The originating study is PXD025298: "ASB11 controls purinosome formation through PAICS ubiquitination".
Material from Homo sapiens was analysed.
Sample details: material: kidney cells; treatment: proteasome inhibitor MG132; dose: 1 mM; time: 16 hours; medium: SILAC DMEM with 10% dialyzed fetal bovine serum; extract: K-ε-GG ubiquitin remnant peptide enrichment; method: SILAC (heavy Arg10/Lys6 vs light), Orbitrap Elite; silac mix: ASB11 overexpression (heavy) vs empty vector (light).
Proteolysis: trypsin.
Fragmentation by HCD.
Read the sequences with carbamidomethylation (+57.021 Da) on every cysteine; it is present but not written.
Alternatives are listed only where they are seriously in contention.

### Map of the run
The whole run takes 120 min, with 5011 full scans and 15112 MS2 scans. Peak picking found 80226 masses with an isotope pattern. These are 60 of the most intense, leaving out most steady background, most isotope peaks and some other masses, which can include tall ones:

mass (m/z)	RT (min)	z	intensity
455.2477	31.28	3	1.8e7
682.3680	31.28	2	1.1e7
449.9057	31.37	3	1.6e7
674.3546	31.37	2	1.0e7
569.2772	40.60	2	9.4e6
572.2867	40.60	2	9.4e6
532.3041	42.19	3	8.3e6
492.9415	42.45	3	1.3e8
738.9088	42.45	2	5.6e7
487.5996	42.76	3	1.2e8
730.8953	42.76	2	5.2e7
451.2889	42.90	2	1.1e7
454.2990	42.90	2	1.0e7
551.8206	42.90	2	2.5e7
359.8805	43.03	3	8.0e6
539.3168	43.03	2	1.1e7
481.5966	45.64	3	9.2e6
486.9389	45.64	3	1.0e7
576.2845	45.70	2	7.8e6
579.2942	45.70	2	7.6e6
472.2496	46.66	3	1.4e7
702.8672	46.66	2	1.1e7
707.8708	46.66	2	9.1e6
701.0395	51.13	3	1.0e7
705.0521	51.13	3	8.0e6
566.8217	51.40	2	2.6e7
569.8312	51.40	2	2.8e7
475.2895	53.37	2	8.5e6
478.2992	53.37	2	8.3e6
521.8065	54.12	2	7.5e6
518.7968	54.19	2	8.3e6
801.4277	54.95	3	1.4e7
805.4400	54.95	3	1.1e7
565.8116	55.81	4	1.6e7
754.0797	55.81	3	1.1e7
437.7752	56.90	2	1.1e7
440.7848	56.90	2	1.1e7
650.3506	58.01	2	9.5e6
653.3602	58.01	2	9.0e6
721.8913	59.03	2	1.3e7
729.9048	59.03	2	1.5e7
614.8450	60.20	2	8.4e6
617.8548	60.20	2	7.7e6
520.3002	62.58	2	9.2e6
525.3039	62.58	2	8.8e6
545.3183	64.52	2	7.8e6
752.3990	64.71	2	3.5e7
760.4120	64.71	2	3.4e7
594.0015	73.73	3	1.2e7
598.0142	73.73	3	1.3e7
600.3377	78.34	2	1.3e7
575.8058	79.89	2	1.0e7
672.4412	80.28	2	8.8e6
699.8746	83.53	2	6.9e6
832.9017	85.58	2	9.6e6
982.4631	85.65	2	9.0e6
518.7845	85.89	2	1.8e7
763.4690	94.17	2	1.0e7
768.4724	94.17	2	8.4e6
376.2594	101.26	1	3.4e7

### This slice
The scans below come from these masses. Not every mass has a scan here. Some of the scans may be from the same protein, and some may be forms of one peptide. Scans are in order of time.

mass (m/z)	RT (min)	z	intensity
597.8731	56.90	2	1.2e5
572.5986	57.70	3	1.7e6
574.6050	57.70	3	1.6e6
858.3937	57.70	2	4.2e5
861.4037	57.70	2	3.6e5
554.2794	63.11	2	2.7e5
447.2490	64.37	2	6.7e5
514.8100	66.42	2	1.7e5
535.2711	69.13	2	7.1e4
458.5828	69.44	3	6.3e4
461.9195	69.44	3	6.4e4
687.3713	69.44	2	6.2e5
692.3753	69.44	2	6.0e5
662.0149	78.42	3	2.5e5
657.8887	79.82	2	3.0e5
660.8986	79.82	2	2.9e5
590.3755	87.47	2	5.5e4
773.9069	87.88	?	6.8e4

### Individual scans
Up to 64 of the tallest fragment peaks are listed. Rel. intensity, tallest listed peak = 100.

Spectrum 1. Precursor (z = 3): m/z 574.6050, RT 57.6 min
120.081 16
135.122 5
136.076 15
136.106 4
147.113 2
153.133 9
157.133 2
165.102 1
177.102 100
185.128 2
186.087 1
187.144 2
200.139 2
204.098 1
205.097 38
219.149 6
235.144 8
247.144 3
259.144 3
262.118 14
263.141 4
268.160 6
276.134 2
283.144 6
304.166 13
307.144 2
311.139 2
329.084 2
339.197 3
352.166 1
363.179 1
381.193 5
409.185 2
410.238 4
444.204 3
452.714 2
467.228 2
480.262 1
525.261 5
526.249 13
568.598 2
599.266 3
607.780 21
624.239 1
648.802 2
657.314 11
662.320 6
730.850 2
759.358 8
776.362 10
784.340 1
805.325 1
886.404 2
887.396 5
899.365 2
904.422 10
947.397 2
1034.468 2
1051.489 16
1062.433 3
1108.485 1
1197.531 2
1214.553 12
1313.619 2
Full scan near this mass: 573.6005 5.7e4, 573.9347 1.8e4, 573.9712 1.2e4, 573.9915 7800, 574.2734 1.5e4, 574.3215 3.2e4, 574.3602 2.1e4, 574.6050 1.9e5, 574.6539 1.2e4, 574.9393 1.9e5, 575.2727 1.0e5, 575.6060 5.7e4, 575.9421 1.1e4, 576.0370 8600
Match: GFGFVYFQNHDAADK[+6.0201] (0.99)
Source protein: Heterogeneous nuclear ribonucleoprotein A0 (HNRNPA0, Q13151)
Peaks accounted for: 120.081: imm(F) | 135.122: y1-H2O | 136.076: imm(Y) | 136.106: y1-NH3 | 153.133: y1 | 177.102: a2 | 205.097: b2 | 219.149: internal-FV-CO | 235.144: internal-VY-CO | 247.144: internal-FV | 262.118: b3 | 263.141: internal-VY | 268.160: y2 | 276.134: internal-FQ | 283.144: internal-YF-CO | 304.166: internal-GFV | 311.139: internal-YF | 339.197: y3 | 352.166: internal-FGF | 381.193: a4 | 409.185: b4 | 410.238: y4 | 444.204: y8-NH3^2 | 452.714: y8^2 | 467.228: internal-GFVY | 525.261: y5 | 526.249: y9^2 | 568.598: precursor-H2O^3 | 607.780: y10^2 | 648.802: y11-NH3^2 | 657.314: y11^2 | 662.320: y6 | 730.850: y12^2 | 759.358: y13^2 | 776.362: y7 | 886.404: y8-H2O | 887.396: y8-NH3 | 904.422: y8 | 1034.468: y9-NH3 | 1051.489: y9 | 1214.553: y10 | 1313.619: y11

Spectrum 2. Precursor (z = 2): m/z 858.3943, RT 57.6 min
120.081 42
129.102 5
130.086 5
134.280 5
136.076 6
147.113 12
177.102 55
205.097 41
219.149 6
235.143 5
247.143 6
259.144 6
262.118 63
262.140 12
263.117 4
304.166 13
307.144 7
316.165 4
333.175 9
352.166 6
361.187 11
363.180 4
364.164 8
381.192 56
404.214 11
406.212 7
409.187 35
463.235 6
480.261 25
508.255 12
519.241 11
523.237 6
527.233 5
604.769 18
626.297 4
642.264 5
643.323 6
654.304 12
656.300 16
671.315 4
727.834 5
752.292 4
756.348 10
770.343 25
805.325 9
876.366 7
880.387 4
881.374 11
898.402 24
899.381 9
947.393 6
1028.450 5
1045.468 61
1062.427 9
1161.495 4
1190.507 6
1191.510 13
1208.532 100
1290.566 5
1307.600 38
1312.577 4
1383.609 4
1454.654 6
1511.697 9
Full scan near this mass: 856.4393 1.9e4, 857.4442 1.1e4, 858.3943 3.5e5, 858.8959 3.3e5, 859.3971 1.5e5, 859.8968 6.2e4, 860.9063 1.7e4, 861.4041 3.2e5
Against scan 1, the neutral mass is about 6.02 Da lighter. The peaks in common include that scan's b2, b3 and b4. Moved by the same mass: scan 1's y1 to 147.113, y2 to 262.140, y3 to 333.175, y4 to 404.214, y5 to 519.241.
Match: GFGFVYFQNHDAADK (0.99)
Source protein: Heterogeneous nuclear ribonucleoprotein A0 (HNRNPA0, Q13151)
Peaks accounted for: 120.081: imm(F) | 129.102: y1-H2O | 130.086: y1-NH3 | 136.076: imm(Y) | 147.113: y1 | 177.102: a2 | 205.097: b2 | 219.149: internal-FV-CO | 247.143: internal-FV | 262.118: b3 | 262.140: y2 | 263.117: b3 iso1 | 304.166: internal-GFV | 333.175: y3 | 352.166: internal-FGF | 381.192: a4 | 404.214: y4 | 409.187: b4 | 480.261: a5 | 508.255: b5 | 519.241: y5 | 523.237: y9^2 | 527.233: internal-FQNH | 604.769: y10^2 | 643.323: a6 | 654.304: y11^2 | 656.300: y6 | 671.315: b6 | 727.834: b13^2 | 756.348: y13^2 | 770.343: y7 | 880.387: y8-H2O | 881.374: y8-NH3 | 898.402: y8 | 1028.450: y9-NH3 | 1045.468: y9 | 1191.510: y10-NH3 | 1208.532: y10 | 1290.566: y11-NH3 | 1307.600: y11 | 1312.577: b11 | 1383.609: b12 | 1454.654: b13 | 1511.697: y13

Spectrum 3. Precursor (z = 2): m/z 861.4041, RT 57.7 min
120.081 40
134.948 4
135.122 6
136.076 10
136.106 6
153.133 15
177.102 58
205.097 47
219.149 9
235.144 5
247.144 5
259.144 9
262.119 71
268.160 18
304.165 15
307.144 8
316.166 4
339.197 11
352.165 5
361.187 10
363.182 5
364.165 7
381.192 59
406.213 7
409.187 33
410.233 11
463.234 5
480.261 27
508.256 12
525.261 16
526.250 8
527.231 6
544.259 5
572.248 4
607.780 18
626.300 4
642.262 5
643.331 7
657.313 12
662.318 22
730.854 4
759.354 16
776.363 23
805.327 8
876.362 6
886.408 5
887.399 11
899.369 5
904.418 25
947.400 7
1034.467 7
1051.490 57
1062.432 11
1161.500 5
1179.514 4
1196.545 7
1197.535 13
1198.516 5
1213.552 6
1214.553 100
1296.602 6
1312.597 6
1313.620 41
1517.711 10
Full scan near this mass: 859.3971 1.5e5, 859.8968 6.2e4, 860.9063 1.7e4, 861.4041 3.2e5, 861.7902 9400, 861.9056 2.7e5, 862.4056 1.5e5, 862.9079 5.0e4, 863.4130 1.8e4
Same neutral mass as scan 1, at another charge and at about the same time. The peaks in common include scan 1's y9, y9^2, y10, y10^2, y11, y11^2, y12^2 and y13^2.
Match: GFGFVYFQNHDAADK[+6.0201] (0.99)
Source protein: Heterogeneous nuclear ribonucleoprotein A0 (HNRNPA0, Q13151)
Peaks accounted for: 120.081: imm(F) | 135.122: y1-H2O | 136.076: imm(Y) | 136.106: y1-NH3 | 153.133: y1 | 177.102: a2 | 205.097: b2 | 219.149: internal-FV-CO | 247.144: internal-FV | 262.119: b3 | 268.160: y2 | 304.165: internal-GFV | 339.197: y3 | 352.165: internal-FGF | 381.192: a4 | 409.187: b4 | 410.233: y4 | 480.261: a5 | 508.256: b5 | 525.261: y5 | 526.250: y9^2 | 527.231: internal-FQNH | 607.780: y10^2 | 657.313: y11^2 | 662.318: y6 | 730.854: y12^2 | 759.354: y13^2 | 776.363: y7 | 886.408: y8-H2O | 887.399: y8-NH3 | 904.418: y8 | 1034.467: y9-NH3 | 1051.490: y9 | 1196.545: y10-H2O | 1214.553: y10 | 1296.602: y11-NH3 | 1313.620: y11 | 1517.711: y13

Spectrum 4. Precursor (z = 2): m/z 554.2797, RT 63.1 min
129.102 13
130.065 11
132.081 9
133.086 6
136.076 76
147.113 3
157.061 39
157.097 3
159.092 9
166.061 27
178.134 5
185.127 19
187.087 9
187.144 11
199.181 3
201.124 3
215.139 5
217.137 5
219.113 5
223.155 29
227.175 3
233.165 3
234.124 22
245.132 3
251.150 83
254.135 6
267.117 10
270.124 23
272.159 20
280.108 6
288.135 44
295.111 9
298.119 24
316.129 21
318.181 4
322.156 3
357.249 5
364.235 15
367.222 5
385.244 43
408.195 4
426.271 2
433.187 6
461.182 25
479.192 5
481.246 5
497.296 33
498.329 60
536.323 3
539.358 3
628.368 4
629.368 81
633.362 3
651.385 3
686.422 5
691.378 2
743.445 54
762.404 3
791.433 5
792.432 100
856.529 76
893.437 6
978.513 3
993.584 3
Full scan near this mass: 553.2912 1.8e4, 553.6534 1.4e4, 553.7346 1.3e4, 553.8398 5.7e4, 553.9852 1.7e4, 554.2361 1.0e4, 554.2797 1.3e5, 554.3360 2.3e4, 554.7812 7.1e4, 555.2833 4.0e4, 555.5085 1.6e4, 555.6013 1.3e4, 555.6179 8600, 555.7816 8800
Match: EWYMIISR[+10.0083] (0.99)
Source protein: E3 ubiquitin-protein ligase HUWE1 (HUWE1, Q7Z6Z7)
Peaks accounted for: 136.076: imm(Y) | 159.092: imm(W) | 185.127: y1 | 199.181: internal-II-CO | 201.124: internal-IS | 217.137: internal-MI-CO | 227.175: internal-II | 245.132: internal-MI | 267.117: internal-YM-CO | 272.159: y2 | 288.135: a2 | 295.111: internal-YM | 298.119: b2-H2O | 316.129: b2 | 385.244: y3 | 408.195: internal-YMI | 461.182: b3-H2O | 479.192: b3 | 481.246: y7-NH3^2 | 498.329: y4 | 629.368: y5 | 792.432: y6 | 978.513: y7

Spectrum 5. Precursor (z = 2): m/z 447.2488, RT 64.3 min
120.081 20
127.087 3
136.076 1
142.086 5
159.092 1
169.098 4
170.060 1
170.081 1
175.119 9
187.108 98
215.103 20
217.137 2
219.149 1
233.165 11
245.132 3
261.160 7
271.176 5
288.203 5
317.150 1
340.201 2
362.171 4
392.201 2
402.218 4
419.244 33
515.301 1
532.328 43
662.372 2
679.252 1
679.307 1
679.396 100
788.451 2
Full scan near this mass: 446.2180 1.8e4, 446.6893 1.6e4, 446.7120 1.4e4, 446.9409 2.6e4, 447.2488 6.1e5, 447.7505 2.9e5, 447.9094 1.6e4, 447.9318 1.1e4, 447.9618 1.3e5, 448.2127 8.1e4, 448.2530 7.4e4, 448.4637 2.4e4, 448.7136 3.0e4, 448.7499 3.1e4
Match: DVFLMIR (0.99)
Source protein: Elongin-B (ELOB, Q15370)
Peaks accounted for: 120.081: imm(F) | 175.119: y1 | 187.108: a2 | 215.103: b2 | 217.137: internal-LM-CO | 233.165: internal-FL-CO | 245.132: internal-LM | 261.160: internal-FL | 271.176: y2-NH3 | 288.203: y2 | 340.201: y5^2 | 362.171: b3 | 392.201: internal-FLM | 402.218: y3-NH3 | 419.244: y3 | 515.301: y4-NH3 | 532.328: y4 | 662.372: y5-NH3 | 679.396: y5

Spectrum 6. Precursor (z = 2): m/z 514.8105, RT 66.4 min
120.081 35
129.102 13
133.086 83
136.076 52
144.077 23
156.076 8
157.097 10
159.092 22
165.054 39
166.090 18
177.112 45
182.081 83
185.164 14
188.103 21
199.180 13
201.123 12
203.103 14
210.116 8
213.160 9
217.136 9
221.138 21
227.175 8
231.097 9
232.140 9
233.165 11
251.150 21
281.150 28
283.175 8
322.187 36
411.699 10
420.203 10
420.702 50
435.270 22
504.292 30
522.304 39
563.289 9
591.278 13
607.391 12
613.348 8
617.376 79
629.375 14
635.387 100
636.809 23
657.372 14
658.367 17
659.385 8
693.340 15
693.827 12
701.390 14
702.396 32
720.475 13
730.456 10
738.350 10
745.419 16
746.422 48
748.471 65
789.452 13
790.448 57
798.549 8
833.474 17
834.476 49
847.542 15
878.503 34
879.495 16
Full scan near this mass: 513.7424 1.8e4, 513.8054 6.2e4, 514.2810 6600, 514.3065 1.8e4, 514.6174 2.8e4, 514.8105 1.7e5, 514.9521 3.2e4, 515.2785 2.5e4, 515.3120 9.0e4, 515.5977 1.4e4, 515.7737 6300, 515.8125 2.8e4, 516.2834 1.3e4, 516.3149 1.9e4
Match: LHAISILVY (0.99)
Source protein: E3 ubiquitin-protein ligase HUWE1 (HUWE1, Q7Z6Z7)
Peaks accounted for: 136.076: imm(Y) | 182.081: y1 | 251.150: b2 | 281.150: y2 | 322.187: b3 | 435.270: b4 | 504.292: b5-H2O | 522.304: b5 | 607.391: a6 | 617.376: b6-H2O | 635.387: b6 | 720.475: a7 | 730.456: b7-H2O | 748.471: b7 | 847.542: b8

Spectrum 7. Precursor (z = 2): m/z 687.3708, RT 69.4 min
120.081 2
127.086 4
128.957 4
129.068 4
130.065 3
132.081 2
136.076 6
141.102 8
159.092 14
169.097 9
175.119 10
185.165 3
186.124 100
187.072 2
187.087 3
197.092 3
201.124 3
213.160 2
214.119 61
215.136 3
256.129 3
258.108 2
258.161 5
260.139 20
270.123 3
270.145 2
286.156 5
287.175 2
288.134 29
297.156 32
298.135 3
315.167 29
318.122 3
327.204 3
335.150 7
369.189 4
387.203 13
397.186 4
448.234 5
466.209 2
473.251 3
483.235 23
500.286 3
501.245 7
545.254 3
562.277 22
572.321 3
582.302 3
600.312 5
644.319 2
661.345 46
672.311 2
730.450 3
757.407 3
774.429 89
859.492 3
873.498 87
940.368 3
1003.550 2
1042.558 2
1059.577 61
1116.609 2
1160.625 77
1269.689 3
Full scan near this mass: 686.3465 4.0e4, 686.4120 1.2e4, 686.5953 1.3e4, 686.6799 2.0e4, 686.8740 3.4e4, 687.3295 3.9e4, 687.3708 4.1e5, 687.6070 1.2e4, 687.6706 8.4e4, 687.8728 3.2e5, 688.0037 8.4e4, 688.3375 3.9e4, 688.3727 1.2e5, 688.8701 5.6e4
Match: NVTWVIVNLCR (0.99)
Source protein: Importin subunit alpha-4 (KPNA3, O00505)
Peaks accounted for: 159.092: imm(W) | 175.119: y1 | 185.165: internal-VI-CO | 186.124: a2 | 197.092: b2-NH3 | 201.124: internal-VT | 213.160: internal-VI | 214.119: b2 | 258.161: internal-WV-CO | 260.139: internal-TW-CO | 270.123: internal-TW-H2O | 286.156: internal-WV | 287.175: a3 | 288.134: internal-TW | 297.156: b3-H2O | 315.167: b3 | 318.122: y2-NH3 | 327.204: internal-IVN | 335.150: y2 | 369.189: internal-VTW-H2O | 387.203: internal-VTW | 448.234: y3 | 473.251: a4 | 483.235: b4-H2O | 500.286: internal-TWVI | 501.245: b4 | 545.254: y4-NH3 | 562.277: y4 | 572.321: a5 | 582.302: b5-H2O | 600.312: b5 | 644.319: y5-NH3 | 661.345: y5 | 757.407: y6-NH3 | 774.429: y6 | 873.498: y7 | 1042.558: y8-NH3 | 1059.577: y8 | 1160.625: y9

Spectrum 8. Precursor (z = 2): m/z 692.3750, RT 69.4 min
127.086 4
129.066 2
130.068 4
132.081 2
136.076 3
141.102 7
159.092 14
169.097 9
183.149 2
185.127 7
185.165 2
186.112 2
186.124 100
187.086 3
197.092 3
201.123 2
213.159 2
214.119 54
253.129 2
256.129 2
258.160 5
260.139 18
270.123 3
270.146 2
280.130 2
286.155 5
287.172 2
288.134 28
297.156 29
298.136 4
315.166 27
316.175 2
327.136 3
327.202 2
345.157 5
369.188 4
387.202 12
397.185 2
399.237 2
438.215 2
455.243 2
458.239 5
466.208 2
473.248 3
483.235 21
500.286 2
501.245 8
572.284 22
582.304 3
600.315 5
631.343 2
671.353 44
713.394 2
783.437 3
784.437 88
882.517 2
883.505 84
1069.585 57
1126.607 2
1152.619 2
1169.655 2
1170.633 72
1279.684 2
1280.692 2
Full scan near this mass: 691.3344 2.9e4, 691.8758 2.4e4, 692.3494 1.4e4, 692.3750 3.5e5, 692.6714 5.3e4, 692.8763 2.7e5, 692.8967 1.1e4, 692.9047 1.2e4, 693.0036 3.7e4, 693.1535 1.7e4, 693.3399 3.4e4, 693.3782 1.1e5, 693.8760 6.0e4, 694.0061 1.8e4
Compared with scan 7, this peptide measures about 10.01 Da heavier. Recurring here: that scan's b2, b3, b4 and b5. Shifted by that mass: that scan's y1 to 185.127, y2 to 345.157, y3 to 458.239, y4 to 572.284, y5 to 671.353.
Match: NVTWVIVNLCR[+10.0083] (0.99)
Source protein: Importin subunit alpha-4 (KPNA3, O00505)
Peaks accounted for: 159.092: imm(W) | 185.127: y1 | 185.165: internal-VI-CO | 186.124: a2 | 197.092: b2-NH3 | 201.123: internal-VT | 213.159: internal-VI | 214.119: b2 | 258.160: internal-WV-CO | 260.139: internal-TW-CO | 270.123: internal-TW-H2O | 286.155: internal-WV | 287.172: a3 | 288.134: internal-TW | 297.156: b3-H2O | 298.136: b3-NH3 | 315.166: b3 | 316.175: b3 iso1 | 327.202: internal-IVN | 345.157: y2 | 369.188: internal-VTW-H2O | 387.202: internal-VTW | 399.237: internal-WVI | 458.239: y3 | 473.248: a4 | 483.235: b4-H2O | 500.286: internal-TWVI | 501.245: b4 | 572.284: y4 | 582.304: b5-H2O | 600.315: b5 | 671.353: y5 | 713.394: b6 | 784.437: y6 | 883.505: y7 | 1069.585: y8 | 1152.619: y9-H2O | 1170.633: y9

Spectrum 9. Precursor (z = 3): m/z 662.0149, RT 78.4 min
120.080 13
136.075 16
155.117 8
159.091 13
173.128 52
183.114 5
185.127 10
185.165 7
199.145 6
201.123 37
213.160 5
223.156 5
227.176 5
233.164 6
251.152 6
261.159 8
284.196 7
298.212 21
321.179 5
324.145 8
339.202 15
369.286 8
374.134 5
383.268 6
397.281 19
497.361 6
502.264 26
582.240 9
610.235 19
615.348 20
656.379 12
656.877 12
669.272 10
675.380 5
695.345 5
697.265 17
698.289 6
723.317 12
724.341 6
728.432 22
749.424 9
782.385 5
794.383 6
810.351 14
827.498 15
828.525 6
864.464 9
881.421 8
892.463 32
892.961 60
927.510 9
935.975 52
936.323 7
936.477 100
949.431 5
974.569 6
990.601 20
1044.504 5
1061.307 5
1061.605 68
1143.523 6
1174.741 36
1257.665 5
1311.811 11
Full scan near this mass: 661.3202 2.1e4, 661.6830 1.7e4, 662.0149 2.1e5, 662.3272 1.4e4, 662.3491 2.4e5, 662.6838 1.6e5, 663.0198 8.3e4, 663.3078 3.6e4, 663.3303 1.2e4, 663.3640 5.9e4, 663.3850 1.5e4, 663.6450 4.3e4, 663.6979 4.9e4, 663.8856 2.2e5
Match: not identified

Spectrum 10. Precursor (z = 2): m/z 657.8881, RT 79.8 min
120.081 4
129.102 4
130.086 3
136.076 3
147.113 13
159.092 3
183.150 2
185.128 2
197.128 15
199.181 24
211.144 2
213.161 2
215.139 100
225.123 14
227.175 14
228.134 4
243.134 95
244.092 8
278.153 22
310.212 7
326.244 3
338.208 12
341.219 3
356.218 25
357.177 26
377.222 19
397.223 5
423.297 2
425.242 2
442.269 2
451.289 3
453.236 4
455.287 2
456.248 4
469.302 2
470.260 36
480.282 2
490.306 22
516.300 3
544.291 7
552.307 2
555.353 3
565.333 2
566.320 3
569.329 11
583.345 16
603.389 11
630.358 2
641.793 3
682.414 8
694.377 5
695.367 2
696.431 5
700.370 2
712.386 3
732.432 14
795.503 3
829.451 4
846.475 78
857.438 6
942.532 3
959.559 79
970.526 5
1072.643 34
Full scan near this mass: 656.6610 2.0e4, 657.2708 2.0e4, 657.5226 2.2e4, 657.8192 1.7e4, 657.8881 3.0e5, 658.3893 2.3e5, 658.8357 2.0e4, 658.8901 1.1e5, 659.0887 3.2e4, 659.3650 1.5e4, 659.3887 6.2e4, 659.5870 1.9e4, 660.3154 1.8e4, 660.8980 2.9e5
Match: ELIINEILVMK (0.99)
Source protein: Serine/threonine-protein kinase PAK 2 (PAK2, Q13177)
Peaks accounted for: 129.102: y1-H2O | 130.086: y1-NH3 | 147.113: y1 | 199.181: internal-LI-CO | 213.161: internal-LV | 215.139: a2 | 225.123: b2-H2O | 227.175: internal-LI | 228.134: internal-IN | 243.134: b2 | 244.092: internal-NE | 278.153: y2 | 326.244: internal-ILV | 338.208: b3-H2O | 341.219: internal-IIN | 356.218: b3 | 357.177: internal-INE | 377.222: y3 | 451.289: b4-H2O | 455.287: internal-EILV | 469.302: b4 | 470.260: internal-IINE | 480.282: y8^2 | 490.306: y4 | 555.353: a5 | 565.333: b5-H2O | 566.320: b5-NH3 | 583.345: b5 | 603.389: y5 | 694.377: b6-H2O | 695.367: b6-NH3 | 712.386: b6 | 732.432: y6 | 829.451: y7-NH3 | 846.475: y7 | 942.532: y8-NH3 | 959.559: y8 | 1072.643: y9

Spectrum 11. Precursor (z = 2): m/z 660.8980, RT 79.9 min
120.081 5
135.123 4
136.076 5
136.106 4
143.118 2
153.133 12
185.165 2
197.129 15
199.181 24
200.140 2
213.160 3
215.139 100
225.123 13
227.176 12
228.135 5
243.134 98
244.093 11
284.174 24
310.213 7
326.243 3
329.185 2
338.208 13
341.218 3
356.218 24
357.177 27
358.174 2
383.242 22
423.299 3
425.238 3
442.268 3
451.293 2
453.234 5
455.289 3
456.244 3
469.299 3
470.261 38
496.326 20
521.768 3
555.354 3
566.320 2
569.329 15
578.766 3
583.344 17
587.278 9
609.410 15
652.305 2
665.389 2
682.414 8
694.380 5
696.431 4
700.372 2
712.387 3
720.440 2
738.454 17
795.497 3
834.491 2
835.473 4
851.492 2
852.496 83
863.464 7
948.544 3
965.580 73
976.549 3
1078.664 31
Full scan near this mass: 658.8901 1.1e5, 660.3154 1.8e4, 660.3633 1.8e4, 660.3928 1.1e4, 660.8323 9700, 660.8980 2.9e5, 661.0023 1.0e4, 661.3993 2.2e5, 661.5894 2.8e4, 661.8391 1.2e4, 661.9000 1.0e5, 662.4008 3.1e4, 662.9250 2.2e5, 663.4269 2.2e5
Compared with scan 10, this peptide measures about 6.02 Da heavier. The peaks in common include that scan's b2, b3, b4, b5 and b6. Shifted by that mass: scan 10's y1 to 153.133, y2 to 284.174, y3 to 383.242, y4 to 496.326, y5 to 609.410.
Match: ELIINEILVMK[+6.0201] (0.99)
Source protein: Serine/threonine-protein kinase PAK 2 (PAK2, Q13177)
Peaks accounted for: 135.123: y1-H2O | 136.106: y1-NH3 | 153.133: y1 | 185.165: internal-LV-CO | 199.181: internal-LI-CO | 200.140: internal-IN-CO | 213.160: internal-LV | 215.139: a2 | 225.123: b2-H2O | 227.176: internal-LI | 228.135: internal-IN | 243.134: b2 | 244.093: internal-NE | 284.174: y2 | 326.243: internal-ILV | 338.208: b3-H2O | 341.218: internal-IIN | 356.218: b3 | 357.177: internal-INE | 383.242: y3 | 451.293: b4-H2O | 455.289: internal-EILV | 469.299: b4 | 470.261: internal-IINE | 496.326: y4 | 555.354: a5 | 566.320: b5-NH3 | 583.344: b5 | 609.410: y5 | 694.380: b6-H2O | 712.387: b6 | 720.440: y6-H2O | 738.454: y6 | 834.491: y7-H2O | 835.473: y7-NH3 | 852.496: y7 | 965.580: y8 | 1078.664: y9

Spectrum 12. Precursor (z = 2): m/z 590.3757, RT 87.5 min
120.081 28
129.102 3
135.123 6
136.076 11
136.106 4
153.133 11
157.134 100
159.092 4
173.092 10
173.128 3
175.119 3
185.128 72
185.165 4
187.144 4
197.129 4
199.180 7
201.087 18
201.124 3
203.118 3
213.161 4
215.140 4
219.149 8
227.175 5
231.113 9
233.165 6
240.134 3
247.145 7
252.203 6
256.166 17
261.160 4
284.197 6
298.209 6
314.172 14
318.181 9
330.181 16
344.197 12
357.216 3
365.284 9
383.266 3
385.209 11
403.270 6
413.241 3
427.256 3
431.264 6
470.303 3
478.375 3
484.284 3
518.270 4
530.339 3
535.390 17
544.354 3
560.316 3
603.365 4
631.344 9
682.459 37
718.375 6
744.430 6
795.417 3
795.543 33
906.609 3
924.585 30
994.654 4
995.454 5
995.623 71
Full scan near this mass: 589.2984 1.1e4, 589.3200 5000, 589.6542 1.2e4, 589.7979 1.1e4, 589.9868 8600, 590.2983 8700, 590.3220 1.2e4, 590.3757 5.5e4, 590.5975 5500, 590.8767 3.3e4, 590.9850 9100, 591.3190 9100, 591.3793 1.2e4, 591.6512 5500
Match: ALAELFGLLVK[+6.0201] (0.99)
Source protein: E3 ubiquitin-protein ligase HUWE1 (HUWE1, Q7Z6Z7)
Peaks accounted for: 120.081: imm(F) | 135.123: y1-H2O | 136.106: y1-NH3 | 153.133: y1 | 157.134: a2 | 173.092: internal-AE-CO | 185.128: b2 | 185.165: internal-LV-CO | 199.180: internal-LL-CO | 201.087: internal-AE | 213.161: internal-LV | 227.175: internal-LL | 233.165: internal-LF-CO | 252.203: y2 | 256.166: b3 | 261.160: internal-LF | 284.197: internal-GLL | 314.172: internal-LAE | 318.181: internal-LFG | 357.216: a4 | 365.284: y3 | 383.266: internal-GLLV | 385.209: b4 | 427.256: internal-LAEL | 431.264: internal-LFGL | 478.375: y4 | 535.390: y5 | 682.459: y6 | 795.543: y7 | 924.585: y8 | 995.623: y9

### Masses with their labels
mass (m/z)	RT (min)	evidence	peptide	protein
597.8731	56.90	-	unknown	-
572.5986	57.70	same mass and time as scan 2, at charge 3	GFGFVYFQNHDAADK	HNRNPA0
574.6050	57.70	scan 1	GFGFVYFQNHDAADK[+6.0201]	HNRNPA0
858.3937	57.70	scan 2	GFGFVYFQNHDAADK	HNRNPA0
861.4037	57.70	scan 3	GFGFVYFQNHDAADK[+6.0201]	HNRNPA0
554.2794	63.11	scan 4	EWYMIISR[+10.0083]	HUWE1
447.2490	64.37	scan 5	DVFLMIR	ELOB
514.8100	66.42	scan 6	LHAISILVY	HUWE1
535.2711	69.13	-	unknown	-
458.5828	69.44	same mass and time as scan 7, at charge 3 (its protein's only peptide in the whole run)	NVTWVIVNLCR	KPNA3 (rests on one peptide)
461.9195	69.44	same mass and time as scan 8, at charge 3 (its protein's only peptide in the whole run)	NVTWVIVNLCR[+10.0083]	KPNA3 (rests on one peptide)
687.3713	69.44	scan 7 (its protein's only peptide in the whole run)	NVTWVIVNLCR	KPNA3 (rests on one peptide)
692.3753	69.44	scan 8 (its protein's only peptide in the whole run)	NVTWVIVNLCR[+10.0083]	KPNA3 (rests on one peptide)
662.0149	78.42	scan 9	unknown	-
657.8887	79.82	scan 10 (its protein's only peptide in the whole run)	ELIINEILVMK	PAK2 (rests on one peptide)
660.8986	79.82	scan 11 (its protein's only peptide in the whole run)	ELIINEILVMK[+6.0201]	PAK2 (rests on one peptide)
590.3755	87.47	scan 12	ALAELFGLLVK[+6.0201]	HUWE1
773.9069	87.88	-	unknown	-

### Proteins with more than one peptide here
- Scans 4, 6 and 12: 3 peptides of E3 ubiquitin-protein ligase HUWE1 (HUWE1, Q7Z6Z7). These scans cover residues 281-289, 1062-1072 and 4064-4071 of its 4374 residues.